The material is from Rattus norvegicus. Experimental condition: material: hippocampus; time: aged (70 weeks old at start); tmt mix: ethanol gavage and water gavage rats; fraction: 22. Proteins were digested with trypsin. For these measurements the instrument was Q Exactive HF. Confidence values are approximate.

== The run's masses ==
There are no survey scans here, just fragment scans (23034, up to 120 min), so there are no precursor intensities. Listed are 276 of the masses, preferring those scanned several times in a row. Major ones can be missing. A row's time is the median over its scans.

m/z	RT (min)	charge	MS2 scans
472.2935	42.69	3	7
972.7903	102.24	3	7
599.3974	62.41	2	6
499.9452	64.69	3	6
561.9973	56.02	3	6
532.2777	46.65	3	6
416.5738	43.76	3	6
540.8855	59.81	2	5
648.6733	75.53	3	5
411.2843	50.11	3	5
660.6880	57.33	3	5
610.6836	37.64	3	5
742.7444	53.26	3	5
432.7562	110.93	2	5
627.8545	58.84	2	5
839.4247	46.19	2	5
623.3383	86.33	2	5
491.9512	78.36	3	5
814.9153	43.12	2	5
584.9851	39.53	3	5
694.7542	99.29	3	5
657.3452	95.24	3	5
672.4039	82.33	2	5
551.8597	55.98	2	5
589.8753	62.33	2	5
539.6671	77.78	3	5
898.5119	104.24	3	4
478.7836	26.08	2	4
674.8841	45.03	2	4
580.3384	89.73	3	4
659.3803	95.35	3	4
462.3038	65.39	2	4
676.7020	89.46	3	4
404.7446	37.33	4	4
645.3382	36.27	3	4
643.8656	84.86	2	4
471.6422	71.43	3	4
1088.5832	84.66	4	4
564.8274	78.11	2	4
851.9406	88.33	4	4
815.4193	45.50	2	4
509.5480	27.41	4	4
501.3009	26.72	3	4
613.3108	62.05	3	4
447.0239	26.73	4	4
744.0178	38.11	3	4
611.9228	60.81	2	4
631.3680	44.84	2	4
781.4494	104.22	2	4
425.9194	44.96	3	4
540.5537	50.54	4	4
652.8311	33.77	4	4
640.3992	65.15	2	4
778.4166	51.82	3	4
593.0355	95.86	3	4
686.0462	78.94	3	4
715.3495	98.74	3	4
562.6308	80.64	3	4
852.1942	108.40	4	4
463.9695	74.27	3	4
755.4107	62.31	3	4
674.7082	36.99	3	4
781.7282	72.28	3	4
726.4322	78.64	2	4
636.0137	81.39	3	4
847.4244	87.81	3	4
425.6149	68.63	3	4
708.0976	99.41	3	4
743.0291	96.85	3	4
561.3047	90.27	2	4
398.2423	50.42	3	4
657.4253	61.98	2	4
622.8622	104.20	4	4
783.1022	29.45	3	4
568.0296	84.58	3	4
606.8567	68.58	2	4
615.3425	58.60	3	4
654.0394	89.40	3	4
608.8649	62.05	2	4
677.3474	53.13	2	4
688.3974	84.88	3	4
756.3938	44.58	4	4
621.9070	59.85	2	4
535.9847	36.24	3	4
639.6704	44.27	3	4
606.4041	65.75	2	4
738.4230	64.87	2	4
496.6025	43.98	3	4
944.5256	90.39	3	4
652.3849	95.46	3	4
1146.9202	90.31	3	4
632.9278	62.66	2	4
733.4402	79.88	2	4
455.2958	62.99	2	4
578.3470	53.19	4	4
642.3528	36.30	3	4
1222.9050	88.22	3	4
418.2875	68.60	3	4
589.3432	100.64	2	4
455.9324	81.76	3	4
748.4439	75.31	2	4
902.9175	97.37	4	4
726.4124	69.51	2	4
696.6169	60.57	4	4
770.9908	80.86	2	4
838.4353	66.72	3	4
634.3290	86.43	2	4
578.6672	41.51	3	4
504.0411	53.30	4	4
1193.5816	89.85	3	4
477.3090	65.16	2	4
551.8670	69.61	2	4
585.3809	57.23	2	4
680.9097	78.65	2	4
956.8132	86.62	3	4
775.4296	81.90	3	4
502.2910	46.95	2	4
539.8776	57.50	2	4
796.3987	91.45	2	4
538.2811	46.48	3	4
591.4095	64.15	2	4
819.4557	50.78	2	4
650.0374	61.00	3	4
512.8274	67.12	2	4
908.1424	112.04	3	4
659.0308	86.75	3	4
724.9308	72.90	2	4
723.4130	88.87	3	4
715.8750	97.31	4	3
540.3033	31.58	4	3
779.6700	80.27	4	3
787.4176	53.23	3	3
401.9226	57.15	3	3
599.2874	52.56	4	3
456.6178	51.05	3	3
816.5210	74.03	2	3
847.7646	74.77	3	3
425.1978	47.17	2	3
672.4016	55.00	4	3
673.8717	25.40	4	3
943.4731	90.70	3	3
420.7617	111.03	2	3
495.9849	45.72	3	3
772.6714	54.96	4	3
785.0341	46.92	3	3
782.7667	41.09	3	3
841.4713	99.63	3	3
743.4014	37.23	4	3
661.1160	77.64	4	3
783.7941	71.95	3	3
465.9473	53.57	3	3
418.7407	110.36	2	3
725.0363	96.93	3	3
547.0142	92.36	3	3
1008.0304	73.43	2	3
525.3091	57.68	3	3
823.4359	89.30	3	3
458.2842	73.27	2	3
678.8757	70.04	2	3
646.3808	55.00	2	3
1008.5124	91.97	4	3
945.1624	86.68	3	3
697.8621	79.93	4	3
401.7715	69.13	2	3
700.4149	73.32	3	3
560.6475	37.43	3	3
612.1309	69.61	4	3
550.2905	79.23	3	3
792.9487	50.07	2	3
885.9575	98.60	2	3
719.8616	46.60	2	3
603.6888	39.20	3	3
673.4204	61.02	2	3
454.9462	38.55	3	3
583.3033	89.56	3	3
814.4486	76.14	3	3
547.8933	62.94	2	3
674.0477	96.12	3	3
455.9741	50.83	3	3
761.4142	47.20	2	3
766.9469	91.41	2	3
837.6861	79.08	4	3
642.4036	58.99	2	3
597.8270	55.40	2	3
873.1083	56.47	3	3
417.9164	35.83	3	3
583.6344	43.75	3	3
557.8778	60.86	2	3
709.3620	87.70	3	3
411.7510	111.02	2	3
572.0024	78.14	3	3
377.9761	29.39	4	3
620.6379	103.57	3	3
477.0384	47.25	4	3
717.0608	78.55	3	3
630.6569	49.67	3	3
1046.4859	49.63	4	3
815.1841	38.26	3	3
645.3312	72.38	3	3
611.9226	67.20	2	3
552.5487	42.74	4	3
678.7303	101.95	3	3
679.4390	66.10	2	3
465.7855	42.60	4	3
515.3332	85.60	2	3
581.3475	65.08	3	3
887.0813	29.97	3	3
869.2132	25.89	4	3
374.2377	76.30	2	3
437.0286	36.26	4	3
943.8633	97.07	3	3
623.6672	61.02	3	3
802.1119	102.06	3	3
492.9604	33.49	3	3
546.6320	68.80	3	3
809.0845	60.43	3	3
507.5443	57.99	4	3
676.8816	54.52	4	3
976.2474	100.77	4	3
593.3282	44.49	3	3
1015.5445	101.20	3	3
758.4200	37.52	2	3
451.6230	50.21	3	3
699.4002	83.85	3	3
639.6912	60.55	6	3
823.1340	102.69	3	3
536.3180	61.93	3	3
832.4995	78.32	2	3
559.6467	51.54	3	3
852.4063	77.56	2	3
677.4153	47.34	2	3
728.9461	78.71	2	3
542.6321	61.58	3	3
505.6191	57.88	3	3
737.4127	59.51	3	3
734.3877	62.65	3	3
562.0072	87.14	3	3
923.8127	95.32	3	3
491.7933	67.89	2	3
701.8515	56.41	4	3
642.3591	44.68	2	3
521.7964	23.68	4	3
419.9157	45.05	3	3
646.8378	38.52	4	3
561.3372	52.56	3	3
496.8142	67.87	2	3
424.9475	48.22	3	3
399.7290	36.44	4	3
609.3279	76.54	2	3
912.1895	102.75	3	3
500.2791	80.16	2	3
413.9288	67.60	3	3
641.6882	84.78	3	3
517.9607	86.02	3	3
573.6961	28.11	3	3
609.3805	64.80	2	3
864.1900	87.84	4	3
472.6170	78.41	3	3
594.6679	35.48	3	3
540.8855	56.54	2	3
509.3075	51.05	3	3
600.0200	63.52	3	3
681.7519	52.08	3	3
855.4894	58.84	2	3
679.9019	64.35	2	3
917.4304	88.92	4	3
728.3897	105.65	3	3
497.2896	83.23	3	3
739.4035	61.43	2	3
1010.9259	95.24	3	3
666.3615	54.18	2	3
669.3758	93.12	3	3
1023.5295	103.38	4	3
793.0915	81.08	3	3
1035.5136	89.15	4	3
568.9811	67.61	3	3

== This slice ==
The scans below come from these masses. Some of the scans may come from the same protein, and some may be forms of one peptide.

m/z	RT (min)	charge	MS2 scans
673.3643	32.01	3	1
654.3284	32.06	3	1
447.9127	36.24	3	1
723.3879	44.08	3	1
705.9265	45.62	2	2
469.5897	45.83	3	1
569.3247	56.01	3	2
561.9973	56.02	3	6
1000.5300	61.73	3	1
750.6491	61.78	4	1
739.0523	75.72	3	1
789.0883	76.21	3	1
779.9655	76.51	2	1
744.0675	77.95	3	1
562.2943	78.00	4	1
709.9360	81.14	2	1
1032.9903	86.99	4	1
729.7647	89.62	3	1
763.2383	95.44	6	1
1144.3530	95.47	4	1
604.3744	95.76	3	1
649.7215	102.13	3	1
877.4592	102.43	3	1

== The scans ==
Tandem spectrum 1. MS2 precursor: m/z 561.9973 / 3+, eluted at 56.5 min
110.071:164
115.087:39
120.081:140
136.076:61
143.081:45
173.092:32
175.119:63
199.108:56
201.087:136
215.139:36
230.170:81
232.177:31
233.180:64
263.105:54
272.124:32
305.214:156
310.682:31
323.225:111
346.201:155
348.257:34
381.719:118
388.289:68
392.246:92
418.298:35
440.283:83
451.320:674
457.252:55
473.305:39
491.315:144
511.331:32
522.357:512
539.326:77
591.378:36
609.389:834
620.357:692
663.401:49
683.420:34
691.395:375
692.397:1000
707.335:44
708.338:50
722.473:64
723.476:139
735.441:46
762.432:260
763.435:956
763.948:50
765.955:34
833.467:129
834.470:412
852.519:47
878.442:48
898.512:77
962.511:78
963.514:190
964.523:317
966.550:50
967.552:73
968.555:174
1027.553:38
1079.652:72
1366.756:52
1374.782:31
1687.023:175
Identified fragments:
y1 451.320
y2 522.357
y3 609.389
y4 722.473
b1 392.246
b2 491.315
b3 620.357
b4 691.395
b5 762.432
b6 833.467
b7 962.511
y3-H2O 591.378
b2-H2O 473.305
a4 663.401
int(EAA) 272.124
intact tag 305.214
Top candidate: [+304.2071]-SVEAAAELSAK[+304.2071] (secure, 99%)
Protein: Parathymosin (Ptms, P04550)

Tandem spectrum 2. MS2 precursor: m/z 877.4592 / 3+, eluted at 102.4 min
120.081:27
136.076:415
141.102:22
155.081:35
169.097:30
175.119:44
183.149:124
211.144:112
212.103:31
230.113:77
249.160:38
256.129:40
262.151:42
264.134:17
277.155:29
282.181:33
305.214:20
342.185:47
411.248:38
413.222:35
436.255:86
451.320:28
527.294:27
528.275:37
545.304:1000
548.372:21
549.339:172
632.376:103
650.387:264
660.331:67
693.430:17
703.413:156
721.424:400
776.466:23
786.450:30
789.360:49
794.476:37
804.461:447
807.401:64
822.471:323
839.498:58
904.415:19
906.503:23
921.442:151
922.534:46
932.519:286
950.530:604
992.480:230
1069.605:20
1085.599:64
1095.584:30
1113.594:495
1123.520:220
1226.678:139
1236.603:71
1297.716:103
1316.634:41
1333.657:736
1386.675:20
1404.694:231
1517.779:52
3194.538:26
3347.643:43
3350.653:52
Identified fragments:
y1 175.119
y2 262.151
y5 545.304
y6 660.331
y7 807.401
y8 921.442
y9 992.480
y10 1123.520
y11 1236.603
y12 1333.657
y13 1404.694
y14 1517.779
b1 436.255
b2 549.339
b3 650.387
b4 721.424
b5 822.471
b6 950.530
b7 1113.594
b8 1226.678
b9 1297.716
y5-H2O 527.294
y5-NH3 528.275
y8-NH3 904.415
y12-NH3 1316.634
y13-H2O 1386.675
b3-H2O 632.376
b4-H2O 703.413
b5-H2O 804.461
b6-H2O 932.519
b7-H2O 1095.584
a4 693.430
a5 794.476
a6 922.534
a7 1085.599
int(AP-CO) 141.102
int(AP) 169.097
int(PL-CO) 183.149
int(PL) 211.144
int(TQ-H2O) 212.103
int(TQ) 230.113
int(YI-CO) 249.160
int(YI) 277.155
int(IAP) 282.181
int(PLM) 342.185
int(APLM) 413.222
imm(F) 120.081
imm(Y) 136.076
intact tag 305.214
Top candidate: [+304.2071]-MLTATQYIAPLMANFDPSVSR (secure, 99%)
Protein: Plexin domain containing 2 (Plxdc2, A0ABK0LUU7)

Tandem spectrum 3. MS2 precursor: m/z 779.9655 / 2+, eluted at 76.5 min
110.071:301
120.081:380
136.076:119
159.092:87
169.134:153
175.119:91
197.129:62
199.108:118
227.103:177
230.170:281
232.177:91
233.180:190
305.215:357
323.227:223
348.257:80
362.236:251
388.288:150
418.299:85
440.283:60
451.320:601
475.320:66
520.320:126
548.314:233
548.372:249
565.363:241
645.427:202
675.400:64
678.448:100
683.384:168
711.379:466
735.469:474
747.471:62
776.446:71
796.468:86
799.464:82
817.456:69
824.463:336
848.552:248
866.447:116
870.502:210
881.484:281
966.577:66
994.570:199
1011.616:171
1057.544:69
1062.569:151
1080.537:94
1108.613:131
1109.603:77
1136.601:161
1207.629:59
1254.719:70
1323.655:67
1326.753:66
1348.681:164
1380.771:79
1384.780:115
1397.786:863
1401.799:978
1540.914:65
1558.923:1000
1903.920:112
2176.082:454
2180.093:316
Identified fragments:
y1 451.320
y2 565.363
y3 678.448
y4 735.469
y5 848.552
y6 1011.616
b1 362.236
b2 548.314
b3 711.379
b4 824.463
b5 881.484
b6 994.570
b7 1108.613
a2 520.320
a3 683.384
a4 796.468
a6 966.577
precursor 1558.923
imm(Y) 136.076
imm(W) 159.092
intact tag 305.215
Top candidate: [+304.2071]-GWYLGLNK[+304.2071] (secure, 99%)
Protein: Fibroblast growth factor 13 (Fgf13, Q9ERW3)

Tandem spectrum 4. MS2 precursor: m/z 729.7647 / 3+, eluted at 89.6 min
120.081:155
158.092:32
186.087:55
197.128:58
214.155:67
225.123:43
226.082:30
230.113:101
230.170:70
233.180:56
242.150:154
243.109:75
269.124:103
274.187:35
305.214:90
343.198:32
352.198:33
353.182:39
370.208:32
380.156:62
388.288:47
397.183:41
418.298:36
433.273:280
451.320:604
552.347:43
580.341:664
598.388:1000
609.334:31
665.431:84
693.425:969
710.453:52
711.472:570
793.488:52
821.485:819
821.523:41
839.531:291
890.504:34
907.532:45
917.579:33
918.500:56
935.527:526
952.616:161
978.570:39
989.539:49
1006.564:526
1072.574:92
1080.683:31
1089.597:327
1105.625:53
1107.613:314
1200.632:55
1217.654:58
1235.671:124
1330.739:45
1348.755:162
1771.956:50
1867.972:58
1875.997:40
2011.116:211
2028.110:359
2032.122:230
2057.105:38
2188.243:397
Identified fragments:
y1 451.320
y2 598.388
y3 711.472
y4 839.531
y5 952.616
y6 1080.683
b1 433.273
b2 580.341
b3 693.425
b4 821.485
b5 935.527
b6 1006.564
b7 1107.613
b8 1235.671
b9 1348.755
y4-H2O 821.523
b5-NH3 918.500
b6-NH3 989.539
b7-H2O 1089.597
b8-H2O 1217.654
b9-H2O 1330.739
a2 552.347
a3 665.431
a4 793.488
a5 907.532
a6 978.570
int(NA-CO) 158.092
int(NA) 186.087
int(LQ-CO) 214.155
int(TQ) 230.113
int(LQ) 242.150
int(QN) 243.109
int(TQL) 343.198
int(QLQ) 370.208
imm(F) 120.081
intact tag 305.214
Top candidate: [+304.2071]-QFLQNATQLQLFK[+304.2071] (secure, 99%)
Protein: DENN domain containing 1A (Dennd1a, A0ABK0LPF5)

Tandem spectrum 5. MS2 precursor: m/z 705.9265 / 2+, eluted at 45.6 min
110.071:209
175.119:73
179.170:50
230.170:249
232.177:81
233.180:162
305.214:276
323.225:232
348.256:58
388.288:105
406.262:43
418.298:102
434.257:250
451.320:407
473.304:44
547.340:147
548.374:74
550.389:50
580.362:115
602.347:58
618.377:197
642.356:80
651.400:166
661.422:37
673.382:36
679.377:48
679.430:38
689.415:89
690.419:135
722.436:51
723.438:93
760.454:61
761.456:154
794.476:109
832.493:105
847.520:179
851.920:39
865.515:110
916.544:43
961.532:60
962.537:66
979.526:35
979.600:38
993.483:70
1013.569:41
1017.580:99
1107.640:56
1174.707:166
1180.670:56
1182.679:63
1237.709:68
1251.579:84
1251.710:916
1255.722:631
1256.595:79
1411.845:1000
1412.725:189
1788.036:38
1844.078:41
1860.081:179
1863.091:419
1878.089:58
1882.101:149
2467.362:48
Identified fragments:
y1 451.320
y2 580.362
y3 651.400
y4 722.436
b1 434.257
b2 547.340
b3 618.377
b4 689.415
b5 760.454
a1 406.262
a4 661.422
intact tag 305.214
Top candidate: [+304.2071]-ELAAAAEK[+304.2071] (secure, 99%)
Protein: RCG33781, isoform CRA_b (Samd14, A6HI78)

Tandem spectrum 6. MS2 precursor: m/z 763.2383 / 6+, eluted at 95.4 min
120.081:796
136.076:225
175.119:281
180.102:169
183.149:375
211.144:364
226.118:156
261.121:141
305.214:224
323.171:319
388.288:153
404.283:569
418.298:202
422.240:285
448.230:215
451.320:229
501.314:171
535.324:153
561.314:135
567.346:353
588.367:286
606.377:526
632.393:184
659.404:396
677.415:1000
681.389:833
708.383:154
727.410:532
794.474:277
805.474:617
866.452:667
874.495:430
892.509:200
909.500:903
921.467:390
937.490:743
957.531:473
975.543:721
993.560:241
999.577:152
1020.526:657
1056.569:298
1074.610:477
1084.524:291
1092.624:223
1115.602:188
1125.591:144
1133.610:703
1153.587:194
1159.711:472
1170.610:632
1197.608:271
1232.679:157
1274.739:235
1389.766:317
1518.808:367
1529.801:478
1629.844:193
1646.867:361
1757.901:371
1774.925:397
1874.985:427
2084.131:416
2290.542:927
Identified fragments:
y1 175.119
y5 501.314
y7 727.410
y8 1159.711
y9 1274.739
y10 1389.766
y11 1518.808
y12 1646.867
y13 1774.925
y16 2084.131
b1 404.283
b2 567.346
b3 681.389
b4 794.474
b5 909.500
b6 1056.569
b7 1170.610
y12-NH3 1629.844
y13-NH3 1757.901
b7-NH3 1153.587
int(PL-CO) 183.149
int(PL) 211.144
int(PQ) 226.118
int(PPQ) 323.171
int(PPQV) 422.240
int(PPQVL) 535.324
int(K[+304.2071]PE) 659.404
imm(F) 120.081
imm(Y) 136.076
intact tag 305.214
Top candidate: [+304.2071]-VYNLDFNPPQVLGVDDITGEPLVQQEDDK[+304.2071]PEALAAR (secure, 99%)
Protein: Adenylate kinase 4, mitochondrial (Ak4, Q9WUS0)

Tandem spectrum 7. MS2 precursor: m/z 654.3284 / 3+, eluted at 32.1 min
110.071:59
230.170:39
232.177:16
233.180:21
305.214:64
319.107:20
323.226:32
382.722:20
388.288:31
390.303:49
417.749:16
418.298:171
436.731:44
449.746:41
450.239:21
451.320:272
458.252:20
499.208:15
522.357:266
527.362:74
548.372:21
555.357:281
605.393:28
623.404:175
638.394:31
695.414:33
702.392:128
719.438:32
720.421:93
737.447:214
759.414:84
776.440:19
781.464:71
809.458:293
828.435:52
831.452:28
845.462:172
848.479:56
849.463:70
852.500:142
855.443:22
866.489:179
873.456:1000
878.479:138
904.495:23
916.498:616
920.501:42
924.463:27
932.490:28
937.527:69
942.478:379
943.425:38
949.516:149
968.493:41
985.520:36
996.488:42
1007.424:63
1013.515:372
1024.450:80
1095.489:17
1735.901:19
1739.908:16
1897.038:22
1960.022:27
Identified fragments:
y1 451.320
y2 522.357
y3 623.404
y4 737.447
y5 866.489
y6 937.527
b1 418.298
b2 555.357
b3 702.392
b4 759.414
b5 873.456
b6 1024.450
b7 1095.489
y3-H2O 605.393
y4-H2O 719.438
y4-NH3 720.421
y5-H2O 848.479
y5-NH3 849.463
y6-NH3 920.501
b3-CH4SO 638.394
b4-CH4SO 695.414
b5-CH4SO 809.458
b5-H2O 855.443
b6-NH3 1007.424
a1 390.303
a2 527.362
a5 845.462
int(M[+15.9949]GN) 319.107
imm(H) 110.071
intact tag 305.214
Top candidate: [+304.2071]-IHM[+15.9949]GNC[+47.9847]AENTAK[+304.2071] (probable, 90%)
Protein: Acetyl-CoA acetyltransferase, mitochondrial (Acat1, P17764)

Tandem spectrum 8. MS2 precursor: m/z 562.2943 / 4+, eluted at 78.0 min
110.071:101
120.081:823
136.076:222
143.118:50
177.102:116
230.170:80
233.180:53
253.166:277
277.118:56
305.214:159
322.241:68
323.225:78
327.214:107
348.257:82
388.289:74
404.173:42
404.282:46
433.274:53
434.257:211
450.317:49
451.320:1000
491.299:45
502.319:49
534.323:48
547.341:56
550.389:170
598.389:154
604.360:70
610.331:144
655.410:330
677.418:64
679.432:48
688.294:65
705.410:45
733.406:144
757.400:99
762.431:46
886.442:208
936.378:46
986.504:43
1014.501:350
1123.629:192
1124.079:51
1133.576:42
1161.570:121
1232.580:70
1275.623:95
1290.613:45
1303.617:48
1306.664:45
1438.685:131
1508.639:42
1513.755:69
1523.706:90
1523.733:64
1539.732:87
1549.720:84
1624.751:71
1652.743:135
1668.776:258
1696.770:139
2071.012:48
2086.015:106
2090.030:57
Identified fragments: none
Top candidate: no confident match

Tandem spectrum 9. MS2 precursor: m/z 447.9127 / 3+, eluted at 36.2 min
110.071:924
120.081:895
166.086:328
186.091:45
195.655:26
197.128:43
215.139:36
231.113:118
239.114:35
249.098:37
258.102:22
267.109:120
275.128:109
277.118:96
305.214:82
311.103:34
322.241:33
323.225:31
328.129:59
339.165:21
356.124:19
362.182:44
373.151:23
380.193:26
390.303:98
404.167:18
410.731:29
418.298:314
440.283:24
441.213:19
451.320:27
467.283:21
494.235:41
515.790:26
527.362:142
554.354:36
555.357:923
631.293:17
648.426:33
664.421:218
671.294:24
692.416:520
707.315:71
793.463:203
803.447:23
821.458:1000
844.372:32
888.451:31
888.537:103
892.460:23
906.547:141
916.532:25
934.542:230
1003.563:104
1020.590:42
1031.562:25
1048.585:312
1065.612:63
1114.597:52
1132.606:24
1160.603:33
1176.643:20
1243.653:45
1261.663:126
Identified fragments:
y1 166.086
b1 418.298
b2 555.357
b3 692.416
b4 821.458
b5 934.542
b6 1048.585
b7 1176.643
y2-NH3 277.118
b4-H2O 803.447
b5-H2O 916.532
b6-NH3 1031.562
b6-H2O++ 515.790
a1 390.303
a2 527.362
a3 664.421
a4 793.463
a5 906.547
a6 1020.590
int(HE-CO) 239.114
int(HE-H2O) 249.098
int(HE) 267.109
int(HEL-H2O) 362.182
int(HEL) 380.193
int(HHE) 404.167
int(HELN) 494.235
imm(H) 110.071
imm(F) 120.081
intact tag 305.214
Top candidate: [+304.2071]-IHHELNQF (secure, 99%)
Protein: Erlin-2 (Erlin2, B5DEH2)

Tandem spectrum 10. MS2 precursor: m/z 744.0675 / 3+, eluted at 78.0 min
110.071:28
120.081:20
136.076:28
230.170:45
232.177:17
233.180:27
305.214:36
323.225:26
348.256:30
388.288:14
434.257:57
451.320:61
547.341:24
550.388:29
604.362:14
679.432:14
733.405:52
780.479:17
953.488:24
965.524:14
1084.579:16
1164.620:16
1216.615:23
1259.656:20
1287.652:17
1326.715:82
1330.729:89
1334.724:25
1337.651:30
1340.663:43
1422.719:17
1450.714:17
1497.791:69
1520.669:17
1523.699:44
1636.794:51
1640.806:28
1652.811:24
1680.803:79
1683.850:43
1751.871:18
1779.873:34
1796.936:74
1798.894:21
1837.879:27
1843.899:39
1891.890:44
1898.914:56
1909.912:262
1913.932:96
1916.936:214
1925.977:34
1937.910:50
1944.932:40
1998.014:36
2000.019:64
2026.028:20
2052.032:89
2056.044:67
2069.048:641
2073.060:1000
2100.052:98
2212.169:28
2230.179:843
Identified fragments: none
Top candidate: unidentified

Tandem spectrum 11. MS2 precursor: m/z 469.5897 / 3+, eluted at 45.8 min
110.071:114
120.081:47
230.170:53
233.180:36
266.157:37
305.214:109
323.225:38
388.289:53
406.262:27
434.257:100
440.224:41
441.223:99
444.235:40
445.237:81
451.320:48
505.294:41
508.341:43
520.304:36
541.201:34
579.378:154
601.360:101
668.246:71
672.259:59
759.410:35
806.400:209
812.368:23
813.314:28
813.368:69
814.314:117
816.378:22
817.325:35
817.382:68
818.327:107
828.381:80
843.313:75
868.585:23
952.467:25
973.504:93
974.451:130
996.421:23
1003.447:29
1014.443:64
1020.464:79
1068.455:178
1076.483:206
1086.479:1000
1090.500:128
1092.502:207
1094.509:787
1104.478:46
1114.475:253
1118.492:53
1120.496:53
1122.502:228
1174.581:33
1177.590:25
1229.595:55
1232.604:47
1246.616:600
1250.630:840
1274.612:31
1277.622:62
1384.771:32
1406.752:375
Identified fragments:
y1 451.320
y2 508.341
y3 579.378
y6 973.504
b1 434.257
b2 505.294
b4 828.381
a1 406.262
precursor 1406.752
intact tag 305.214
Top candidate: [+304.2071]-EAWDAGK[+304.2071] + a sodium ion in place of a proton (+21.982 Da) (site open) (uncertain, 40%)
Protein: Acetyl-CoA acetyltransferase, mitochondrial (Acat1, P17764), if the peptide is right

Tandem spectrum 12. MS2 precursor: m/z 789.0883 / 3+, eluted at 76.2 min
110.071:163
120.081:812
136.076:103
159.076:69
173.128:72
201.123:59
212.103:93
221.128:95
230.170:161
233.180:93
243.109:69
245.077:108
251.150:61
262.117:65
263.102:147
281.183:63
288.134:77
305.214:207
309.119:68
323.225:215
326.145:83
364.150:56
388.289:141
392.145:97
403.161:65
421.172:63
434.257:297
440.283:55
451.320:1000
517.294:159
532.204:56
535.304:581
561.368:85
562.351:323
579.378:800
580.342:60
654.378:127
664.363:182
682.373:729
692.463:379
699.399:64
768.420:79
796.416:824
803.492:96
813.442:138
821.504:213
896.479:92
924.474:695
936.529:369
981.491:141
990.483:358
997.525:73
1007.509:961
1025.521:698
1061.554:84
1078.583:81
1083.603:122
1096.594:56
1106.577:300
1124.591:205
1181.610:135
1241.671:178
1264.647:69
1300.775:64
Identified fragments:
y1 451.320
y2 579.378
y3 692.463
y4 821.504
y5 936.529
y6 1083.603
y8 1241.671
b1 434.257
b2 535.304
b3 682.373
b4 796.416
b5 924.474
b6 1025.521
b7 1124.591
b8 1181.610
y2-H2O 561.368
y2-NH3 562.351
y4-H2O 803.492
b2-H2O 517.294
b3-H2O 664.363
b6-H2O 1007.509
b7-H2O 1106.577
b9-H2O 1264.647
a3 654.378
a4 768.420
a5 896.479
a6 997.525
a7 1096.594
int(GT) 159.076
int(TV-CO) 173.128
int(TV) 201.123
int(NQ) 243.109
int(DE) 245.077
int(FN) 262.117
int(FD) 263.102
int(TFD) 364.150
int(FDE) 392.145
int(GTFD) 421.172
imm(F) 120.081
intact tag 305.214
Top candidate: [+304.2071]-ETFNQTVGTFDELQK[+304.2071] (secure, 99%)
Protein: cGMP-dependent protein kinase 2 (Prkg2, Q64595)

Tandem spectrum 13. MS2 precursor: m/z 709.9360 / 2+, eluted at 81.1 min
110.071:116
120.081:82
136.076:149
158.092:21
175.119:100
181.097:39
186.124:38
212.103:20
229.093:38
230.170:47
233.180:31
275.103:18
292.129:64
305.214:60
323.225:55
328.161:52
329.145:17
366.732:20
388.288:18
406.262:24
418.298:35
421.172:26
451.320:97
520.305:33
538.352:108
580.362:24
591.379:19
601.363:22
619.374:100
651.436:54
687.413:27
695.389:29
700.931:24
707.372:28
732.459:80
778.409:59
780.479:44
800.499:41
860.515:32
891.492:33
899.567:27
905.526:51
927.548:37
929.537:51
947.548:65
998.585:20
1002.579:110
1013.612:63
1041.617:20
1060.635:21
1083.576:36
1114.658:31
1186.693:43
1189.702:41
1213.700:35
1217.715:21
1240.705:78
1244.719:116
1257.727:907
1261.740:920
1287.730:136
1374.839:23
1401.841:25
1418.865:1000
Identified fragments:
y1 175.119
y6 687.413
y7 800.499
y8 899.567
y9 1013.612
b1 406.262
b2 520.305
b3 619.374
b4 732.459
b5 860.515
b6 947.548
b7 1060.635
y1-NH3 158.092
b3-H2O 601.363
b6-H2O 929.537
a3 591.379
precursor-H2O++ 700.931
precursor 1418.865
intact tag 305.214
Top candidate: [+304.2071]-TNVIQSLLAR (probable, 90%)
Protein: Phosphatidylinositol-3-phosphatase SAC1 (Sacm1l, Q9ES21)

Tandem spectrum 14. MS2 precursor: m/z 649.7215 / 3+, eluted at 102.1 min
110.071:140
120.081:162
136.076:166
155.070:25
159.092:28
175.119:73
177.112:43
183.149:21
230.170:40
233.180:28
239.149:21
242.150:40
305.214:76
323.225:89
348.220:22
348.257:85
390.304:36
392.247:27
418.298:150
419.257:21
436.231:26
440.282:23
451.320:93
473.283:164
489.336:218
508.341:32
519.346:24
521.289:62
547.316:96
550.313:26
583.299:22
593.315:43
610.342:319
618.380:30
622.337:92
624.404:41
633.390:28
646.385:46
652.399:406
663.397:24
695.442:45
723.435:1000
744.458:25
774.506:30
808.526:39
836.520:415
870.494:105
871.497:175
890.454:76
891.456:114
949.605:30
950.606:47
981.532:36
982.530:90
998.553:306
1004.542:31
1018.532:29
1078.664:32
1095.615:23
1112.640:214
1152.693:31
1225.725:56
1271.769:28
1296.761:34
Identified fragments:
y1 175.119
y4 473.283
y5 610.342
y7 870.494
y8 998.553
b1 418.298
b2 489.336
b3 652.399
b4 723.435
b5 836.520
b6 949.605
y5-NH3 593.315
y8-NH3 981.532
a1 390.304
a3 624.404
a4 695.442
a5 808.526
int(IQ) 242.150
int(LHGQ) 436.231
imm(H) 110.071
imm(F) 120.081
imm(Y) 136.076
intact tag 305.214
Top candidate: [+304.2071]-LAYAIIQFLHGQLR (secure, 98%)
Protein: Small glutamine-rich tetratricopeptide repeat-containing protein alpha (Sgta, O70593)

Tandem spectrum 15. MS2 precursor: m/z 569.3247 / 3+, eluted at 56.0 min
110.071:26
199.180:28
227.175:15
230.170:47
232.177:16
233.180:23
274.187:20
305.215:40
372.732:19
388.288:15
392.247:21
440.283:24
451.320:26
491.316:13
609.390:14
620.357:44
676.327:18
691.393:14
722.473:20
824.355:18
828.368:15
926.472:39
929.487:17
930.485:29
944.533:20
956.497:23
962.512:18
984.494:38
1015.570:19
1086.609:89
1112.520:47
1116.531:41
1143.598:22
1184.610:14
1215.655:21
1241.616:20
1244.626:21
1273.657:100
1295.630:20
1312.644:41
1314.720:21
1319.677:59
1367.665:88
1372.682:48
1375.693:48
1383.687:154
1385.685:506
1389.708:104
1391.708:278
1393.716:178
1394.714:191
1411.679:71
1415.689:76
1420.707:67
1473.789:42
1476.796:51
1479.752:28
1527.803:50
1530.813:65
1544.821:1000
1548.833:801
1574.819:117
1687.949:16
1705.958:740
Identified fragments:
y1 451.320
y3 609.390
y4 722.473
y6 944.533
y7 1015.570
y8 1086.609
y9 1215.655
y10 1314.720
b1 392.247
b2 491.316
b3 620.357
b4 691.393
b7 984.494
b9 1184.610
a7 956.497
precursor 1705.958
intact tag 305.215
Top candidate: [+304.2071]-SVEAAAELSAK[+304.2071] and a sodium ion in place of a proton (+21.982 Da), position not fixed by the fragments (uncertain, 40%)
Protein: Parathymosin (Ptms, P04550), if the peptide is right

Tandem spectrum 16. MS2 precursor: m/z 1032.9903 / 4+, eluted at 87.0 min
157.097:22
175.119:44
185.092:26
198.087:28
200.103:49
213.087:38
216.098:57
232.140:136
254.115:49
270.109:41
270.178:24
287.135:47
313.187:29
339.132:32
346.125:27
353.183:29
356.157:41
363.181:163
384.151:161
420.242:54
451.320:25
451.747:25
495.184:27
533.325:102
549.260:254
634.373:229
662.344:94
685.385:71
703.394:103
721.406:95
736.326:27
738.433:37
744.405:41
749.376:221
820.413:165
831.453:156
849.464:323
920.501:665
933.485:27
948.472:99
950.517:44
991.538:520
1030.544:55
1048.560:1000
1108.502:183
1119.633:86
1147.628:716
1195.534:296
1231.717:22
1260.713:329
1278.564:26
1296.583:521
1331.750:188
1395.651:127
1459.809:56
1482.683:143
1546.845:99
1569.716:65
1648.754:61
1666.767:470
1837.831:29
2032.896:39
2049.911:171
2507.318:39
Identified fragments:
y1 175.119
y2 232.140
y3 363.181
y4 549.260
y5 662.344
y6 749.376
y7 820.413
y8 948.472
y9 1108.502
y10 1195.534
y11 1296.583
y12 1395.651
y13 1482.683
y14 1569.716
y15 1666.767
y17 1837.831
y19 2049.911
b1 420.242
b2 533.325
b3 634.373
b4 721.406
b5 849.464
b6 920.501
b7 991.538
b8 1048.560
b9 1147.628
b10 1260.713
b11 1331.750
b12 1459.809
b13 1546.845
y11-H2O 1278.564
y15-H2O 1648.754
y19-NH3 2032.896
b4-H2O 703.394
b5-H2O 831.453
b8-H2O 1030.544
a9 1119.633
int(GV) 157.097
int(PS) 185.092
int(SQ-H2O) 198.087
int(QA) 200.103
int(PD) 213.087
int(SQ) 216.098
int(PDG) 270.109
int(SQA) 287.135
int(LAQ) 313.187
int(SEE) 346.125
int(GNPS) 356.157
int(PDGN) 384.151
Top candidate: [+304.2071]-DITSQAAGVLAQSSTSEEPDGNPSSVTSC[+57.0215]QASLWMGR (secure, 99%)
Protein: RING finger protein 141 (Rnf141, Q6IV57)

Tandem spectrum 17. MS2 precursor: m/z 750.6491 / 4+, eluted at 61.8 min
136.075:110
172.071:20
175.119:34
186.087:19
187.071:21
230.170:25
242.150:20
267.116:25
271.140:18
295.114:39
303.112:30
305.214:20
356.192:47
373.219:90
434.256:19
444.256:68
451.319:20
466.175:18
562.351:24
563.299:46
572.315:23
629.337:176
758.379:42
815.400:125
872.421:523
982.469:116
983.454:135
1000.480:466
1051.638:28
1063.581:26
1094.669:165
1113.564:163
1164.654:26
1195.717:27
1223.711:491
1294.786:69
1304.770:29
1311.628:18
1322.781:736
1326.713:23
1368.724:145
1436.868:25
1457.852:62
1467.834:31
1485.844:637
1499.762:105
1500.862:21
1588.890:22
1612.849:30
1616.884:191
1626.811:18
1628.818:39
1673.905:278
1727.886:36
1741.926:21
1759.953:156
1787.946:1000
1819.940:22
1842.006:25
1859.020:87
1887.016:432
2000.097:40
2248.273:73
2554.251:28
Identified fragments:
y1 175.119
y3 373.219
y4 444.256
y5 572.315
y6 629.337
y7 758.379
y8 815.400
y9 872.421
y10 1000.480
y11 1113.564
b1 434.256
b2 563.299
b4 1094.669
b5 1223.711
b6 1322.781
b7 1485.844
b8 1616.884
b9 1673.905
b10 1787.946
b11 1887.016
b12 2000.097
y3-NH3 356.192
y10-H2O 982.469
y10-NH3 983.454
b6-H2O 1304.770
b7-H2O 1467.834
a5 1195.717
a6 1294.786
a7 1457.852
a8 1588.890
a10 1759.953
a11 1859.020
int(GN) 172.071
int(QG) 186.087
int(GE) 187.071
int(IQ) 242.150
int(GNV) 271.140
int(MGN) 303.112
int(YMGN) 466.175
int(K[+304.2071]E) 562.351
imm(Y) 136.075
intact tag 305.214
Top candidate: [+304.2071]-EEVK[+304.2071]EVYMGNVIQGGEGQAPTR (secure, 99%)
Protein: Acetyl-CoA acetyltransferase, mitochondrial (Acat1, P17764)

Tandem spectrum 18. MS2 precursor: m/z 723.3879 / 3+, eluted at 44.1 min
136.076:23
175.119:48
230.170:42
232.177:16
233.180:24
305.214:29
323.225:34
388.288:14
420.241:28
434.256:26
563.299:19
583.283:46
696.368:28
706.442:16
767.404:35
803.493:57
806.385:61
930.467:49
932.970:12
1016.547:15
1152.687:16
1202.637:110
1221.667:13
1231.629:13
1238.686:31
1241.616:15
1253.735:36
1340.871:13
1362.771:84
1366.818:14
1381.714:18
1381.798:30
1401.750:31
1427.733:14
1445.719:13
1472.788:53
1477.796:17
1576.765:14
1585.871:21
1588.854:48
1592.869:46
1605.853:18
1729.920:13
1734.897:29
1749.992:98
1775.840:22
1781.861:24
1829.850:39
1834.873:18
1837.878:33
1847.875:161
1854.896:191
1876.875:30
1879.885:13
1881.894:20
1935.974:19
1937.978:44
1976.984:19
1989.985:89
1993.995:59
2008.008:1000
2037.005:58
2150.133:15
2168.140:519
Identified fragments:
y1 175.119
y5 583.283
y6 696.368
y7 767.404
y8 930.467
y9 1362.771
y10 1477.796
y11 1605.853
y12 1734.897
b1 434.256
b2 563.299
b4 806.385
b5 1238.686
b6 1401.750
b7 1472.788
b8 1585.871
b10 1729.920
b5-NH3 1221.667
precursor 2168.140
imm(Y) 136.076
intact tag 305.214
Top candidate: [+304.2071]-EEQDK[+304.2071]YAIGSYTR (secure, 99%)
Protein: Acetyl-CoA acetyltransferase, mitochondrial (Acat1, P17764)

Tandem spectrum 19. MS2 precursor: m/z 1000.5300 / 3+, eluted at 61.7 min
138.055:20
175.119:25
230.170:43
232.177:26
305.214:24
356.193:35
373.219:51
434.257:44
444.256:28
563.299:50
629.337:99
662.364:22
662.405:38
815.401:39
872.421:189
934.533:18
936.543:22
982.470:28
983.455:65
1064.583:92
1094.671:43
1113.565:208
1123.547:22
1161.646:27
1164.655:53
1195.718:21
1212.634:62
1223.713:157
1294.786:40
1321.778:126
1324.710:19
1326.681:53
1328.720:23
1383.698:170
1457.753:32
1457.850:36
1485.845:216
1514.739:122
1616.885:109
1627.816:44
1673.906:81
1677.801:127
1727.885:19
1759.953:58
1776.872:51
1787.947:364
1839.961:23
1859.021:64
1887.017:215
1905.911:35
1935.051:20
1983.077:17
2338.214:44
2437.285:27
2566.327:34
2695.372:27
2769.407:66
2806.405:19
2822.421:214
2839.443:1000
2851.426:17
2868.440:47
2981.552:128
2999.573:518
The same neutral mass as scan 17, at another charge and at about the same time. Recurring here: scan 17's b11, y1, y3, y4, y6, y8, y9 and y11.
Identified fragments:
y1 175.119
y3 373.219
y4 444.256
y6 629.337
y8 815.401
y9 872.421
y11 1113.565
y12 1212.634
y13 1326.681
y14 1383.698
y15 1514.739
y16 1677.801
y17 1776.872
y18 1905.911
y19 2338.214
y20 2437.285
y21 2566.327
b1 434.257
b2 563.299
b3 662.364
b4 1094.671
b5 1223.713
b7 1485.845
b8 1616.885
b9 1673.906
b10 1787.947
b11 1887.017
b13++ 1064.583
y3-NH3 356.193
y10-H2O 982.470
y10-NH3 983.455
b12-NH3 1983.077
a5 1195.718
a7 1457.850
a10 1759.953
a11 1859.021
precursor 2999.573
intact tag 305.214
Top candidate: [+304.2071]-EEVK[+304.2071]EVYMGNVIQGGEGQAPTR (secure, 99%)
Protein: Acetyl-CoA acetyltransferase, mitochondrial (Acat1, P17764)

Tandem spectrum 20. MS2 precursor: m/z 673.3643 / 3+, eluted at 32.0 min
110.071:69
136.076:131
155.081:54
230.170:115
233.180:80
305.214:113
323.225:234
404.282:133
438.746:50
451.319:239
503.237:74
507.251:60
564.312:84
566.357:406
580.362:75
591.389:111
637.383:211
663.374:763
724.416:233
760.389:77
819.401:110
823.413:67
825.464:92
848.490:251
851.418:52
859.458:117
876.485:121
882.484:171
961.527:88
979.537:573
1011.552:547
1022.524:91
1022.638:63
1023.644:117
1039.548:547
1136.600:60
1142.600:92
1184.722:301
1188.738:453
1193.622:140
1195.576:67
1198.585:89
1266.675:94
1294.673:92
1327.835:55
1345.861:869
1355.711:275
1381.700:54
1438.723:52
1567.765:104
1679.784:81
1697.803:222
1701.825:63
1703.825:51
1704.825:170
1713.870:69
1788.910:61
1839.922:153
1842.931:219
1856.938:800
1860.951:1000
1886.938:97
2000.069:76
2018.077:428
Identified fragments:
y1 451.319
y2 580.362
y3 637.383
y4 724.416
y5 825.464
y6 882.484
y7 979.537
y8 1142.600
y11 1355.711
b3 663.374
b6 876.485
b6++ 438.746
b7 1039.548
b8 1136.600
b9 1193.622
b10 1294.673
b11 1381.700
b12 1438.723
b13 1567.765
y7-H2O 961.527
b5-NH3 760.389
b6-NH3 859.458
b7-NH3 1022.524
a6 848.490
a7 1011.552
a10 1266.675
precursor 2018.077
imm(Y) 136.076
intact tag 305.214
Top candidate: [+304.2071]-SRN[+0.9840]GGVYPGTSGEK[+304.2071] (secure, 98%)
Protein: Potassium voltage-gated channel subfamily Q member 2 (Kcnq2, A0A8I5ZWG8)

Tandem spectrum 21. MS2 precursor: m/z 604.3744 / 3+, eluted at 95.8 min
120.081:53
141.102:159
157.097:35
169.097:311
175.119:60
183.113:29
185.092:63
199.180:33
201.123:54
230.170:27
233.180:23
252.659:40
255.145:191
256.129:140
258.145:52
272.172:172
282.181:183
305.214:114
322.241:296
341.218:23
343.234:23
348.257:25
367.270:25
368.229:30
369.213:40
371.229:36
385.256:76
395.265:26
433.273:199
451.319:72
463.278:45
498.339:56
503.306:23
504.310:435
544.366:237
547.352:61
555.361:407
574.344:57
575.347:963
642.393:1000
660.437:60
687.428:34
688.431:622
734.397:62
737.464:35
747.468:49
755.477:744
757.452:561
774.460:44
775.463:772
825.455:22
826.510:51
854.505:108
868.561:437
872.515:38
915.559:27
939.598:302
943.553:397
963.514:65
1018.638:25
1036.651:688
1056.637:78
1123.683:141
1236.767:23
Identified fragments:
y1 175.119
y2 272.172
y3 385.256
y4 498.339
y5 555.361
y6 642.393
y7 755.477
y8 868.561
y9 939.598
y10 1036.651
y11 1123.683
y12 1236.767
b1 433.273
b2 504.310
b3 575.347
b4 688.431
b5 775.463
b6 872.515
b7 943.553
b8 1056.637
y2-NH3 255.145
y3-NH3 368.229
y7-H2O 737.464
y10-H2O 1018.638
b5-H2O 757.452
b6-H2O 854.505
a3 547.352
a4 660.437
a5 747.468
a7 915.559
int(PA-CO) 141.102
int(SP-CO) 157.097
int(PA) 169.097
int(LS-H2O) 183.113
int(SP) 185.092
int(LS) 201.123
int(SPA) 256.129
int(LSG) 258.145
int(PAL) 282.181
int(ALSP) 369.213
int(LLSG) 371.229
int(PALL) 395.265
intact tag 305.214
Top candidate: [+304.2071]-QAALSPALLSGLLPR (secure, 99%)
Protein: DENN domain containing 1A (Dennd1a, A0ABK0LPF5)

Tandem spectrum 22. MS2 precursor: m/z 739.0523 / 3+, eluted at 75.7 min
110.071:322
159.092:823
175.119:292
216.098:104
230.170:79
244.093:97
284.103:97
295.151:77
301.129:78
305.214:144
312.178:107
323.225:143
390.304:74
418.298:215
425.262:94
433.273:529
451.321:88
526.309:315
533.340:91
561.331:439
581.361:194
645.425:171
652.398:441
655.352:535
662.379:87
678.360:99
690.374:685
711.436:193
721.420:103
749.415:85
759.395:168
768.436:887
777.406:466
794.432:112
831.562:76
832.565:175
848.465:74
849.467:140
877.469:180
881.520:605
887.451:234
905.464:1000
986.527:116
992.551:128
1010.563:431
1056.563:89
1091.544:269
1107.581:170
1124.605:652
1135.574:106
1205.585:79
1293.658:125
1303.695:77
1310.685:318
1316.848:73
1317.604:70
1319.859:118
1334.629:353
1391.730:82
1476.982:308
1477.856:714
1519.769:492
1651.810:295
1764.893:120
Identified fragments:
y1 175.119
y2 312.178
y3 425.262
y4 526.309
y5 655.352
y6 768.436
y7 881.520
y8 1010.563
y9 1124.605
y10 1310.685
b1 433.273
b2 561.331
b3 690.374
b4 777.406
b5 905.464
b6 1091.544
b7 1205.585
b8 1334.629
y2-NH3 295.151
y8-H2O 992.551
y9-NH3 1107.581
y10-NH3 1293.658
b4-H2O 759.395
b5-H2O 887.451
b8-NH3 1317.604
a2 533.340
a3 662.379
a4 749.415
a5 877.469
int(SQ) 216.098
int(NE) 244.093
int(WN) 301.129
imm(H) 110.071
imm(W) 159.092
intact tag 305.214
Top candidate: [+304.2071]-QQESQWNELLETLHR (secure, 99%)
Protein: DENN domain containing 1A (Dennd1a, A0ABK0LPF5)

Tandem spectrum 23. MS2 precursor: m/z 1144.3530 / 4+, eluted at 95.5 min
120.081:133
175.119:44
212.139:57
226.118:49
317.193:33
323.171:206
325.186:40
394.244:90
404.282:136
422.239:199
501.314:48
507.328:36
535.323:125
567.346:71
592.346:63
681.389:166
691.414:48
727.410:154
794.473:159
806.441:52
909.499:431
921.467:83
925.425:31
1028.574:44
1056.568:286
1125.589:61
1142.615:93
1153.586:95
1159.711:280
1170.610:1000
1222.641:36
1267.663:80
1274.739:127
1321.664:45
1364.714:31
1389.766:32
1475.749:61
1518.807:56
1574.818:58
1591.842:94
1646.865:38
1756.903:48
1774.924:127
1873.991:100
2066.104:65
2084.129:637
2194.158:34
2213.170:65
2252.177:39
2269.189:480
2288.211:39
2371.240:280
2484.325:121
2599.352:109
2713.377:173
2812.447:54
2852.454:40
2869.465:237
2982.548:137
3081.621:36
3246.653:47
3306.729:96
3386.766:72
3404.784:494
The same neutral mass as scan 6, at another charge and at about the same time. Shared peaks include that scan's y7, y8, y9, y10, y11, y12, y13 and y16.
Identified fragments:
y1 175.119
y3 317.193
y5 501.314
y7 727.410
y8 1159.711
y9 1274.739
y10 1389.766
y11 1518.807
y12 1646.865
y13 1774.924
y14 1873.991
y16 2084.129
y17 2213.170
y19 2371.240
y20 2484.325
y21 2599.352
y29 3404.784
y31+++ 1222.641
b1 404.282
b2 567.346
b3 681.389
b4 794.473
b5 909.499
b6 1056.568
b7 1170.610
b8 1267.663
b9 1364.714
b11 1591.842
y13-H2O 1756.903
y16-H2O 2066.104
y18-H2O 2252.177
y24-H2O 2852.454
y29-H2O 3386.766
b7-NH3 1153.586
b10-NH3 1475.749
b11-NH3 1574.818
a6 1028.574
a7 1142.615
int(PQ) 226.118
int(PPQ) 323.171
int(PQV) 325.186
int(PPQV) 422.239
int(PPQVL) 535.323
int(PPQVLG) 592.346
imm(F) 120.081
Top candidate: [+304.2071]-VYNLDFNPPQVLGVDDITGEPLVQQEDDK[+304.2071]PEALAAR (secure, 99%)
Protein: Adenylate kinase 4, mitochondrial (Ak4, Q9WUS0)

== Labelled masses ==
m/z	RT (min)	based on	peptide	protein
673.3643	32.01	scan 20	[+304.2071]-SRN[+0.9840]GGVYPGTSGEK[+304.2071]	Kcnq2
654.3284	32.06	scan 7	[+304.2071]-IHM[+15.9949]GNC[+47.9847]AENTAK[+304.2071]	Acat1
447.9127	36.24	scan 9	[+304.2071]-IHHELNQF	Erlin2
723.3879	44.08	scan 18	[+304.2071]-EEQDK[+304.2071]YAIGSYTR	Acat1
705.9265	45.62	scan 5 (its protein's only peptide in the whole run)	[+304.2071]-ELAAAAEK[+304.2071]	Samd14 (rests on one peptide)
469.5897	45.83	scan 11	[+304.2071]-EAWDAGK[+304.2071] with a sodium ion in place of a proton (+21.982 Da); the site is not settled (only a guess)	Acat1, if the peptide is right
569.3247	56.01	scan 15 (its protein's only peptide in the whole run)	[+304.2071]-SVEAAAELSAK[+304.2071] and a sodium ion in place of a proton (+21.982 Da), position not fixed by the fragments (only a guess)	Ptms, if the peptide is right (rests on one peptide)
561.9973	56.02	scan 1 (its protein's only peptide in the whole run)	[+304.2071]-SVEAAAELSAK[+304.2071]	Ptms (rests on one peptide)
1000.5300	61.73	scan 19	[+304.2071]-EEVK[+304.2071]EVYMGNVIQGGEGQAPTR	Acat1
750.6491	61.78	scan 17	[+304.2071]-EEVK[+304.2071]EVYMGNVIQGGEGQAPTR	Acat1
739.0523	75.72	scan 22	[+304.2071]-QQESQWNELLETLHR	Dennd1a
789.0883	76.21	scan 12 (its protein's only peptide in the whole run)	[+304.2071]-ETFNQTVGTFDELQK[+304.2071]	Prkg2 (rests on one peptide)
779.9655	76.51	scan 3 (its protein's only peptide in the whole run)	[+304.2071]-GWYLGLNK[+304.2071]	Fgf13 (rests on one peptide)
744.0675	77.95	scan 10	not assigned	-
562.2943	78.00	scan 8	not assigned	-
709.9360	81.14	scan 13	[+304.2071]-TNVIQSLLAR	Sacm1l
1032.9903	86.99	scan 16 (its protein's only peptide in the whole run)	[+304.2071]-DITSQAAGVLAQSSTSEEPDGNPSSVTSC[+57.0215]QASLWMGR	Rnf141 (rests on one peptide)
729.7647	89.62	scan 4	[+304.2071]-QFLQNATQLQLFK[+304.2071]	Dennd1a
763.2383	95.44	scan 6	[+304.2071]-VYNLDFNPPQVLGVDDITGEPLVQQEDDK[+304.2071]PEALAAR	Ak4
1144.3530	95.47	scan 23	[+304.2071]-VYNLDFNPPQVLGVDDITGEPLVQQEDDK[+304.2071]PEALAAR	Ak4
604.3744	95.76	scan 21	[+304.2071]-QAALSPALLSGLLPR	Dennd1a
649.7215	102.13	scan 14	[+304.2071]-LAYAIIQFLHGQLR	Sgta
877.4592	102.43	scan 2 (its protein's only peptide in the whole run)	[+304.2071]-MLTATQYIAPLMANFDPSVSR	Plxdc2 (rests on one peptide)

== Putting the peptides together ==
- Scans 4, 21 and 22: 3 peptides of DENN domain containing 1A (Dennd1a, A0ABK0LPF5). These scans cover residues 175-189, 405-417 and 841-855 of its 1117 residues.
- Scans 7, 17, 18 and 19: 3 peptides of Acetyl-CoA acetyltransferase, mitochondrial (Acat1, P17764). These scans cover residues 81-102, 188-199 and 206-218 of its 424 residues. Scan 11 may belong here too.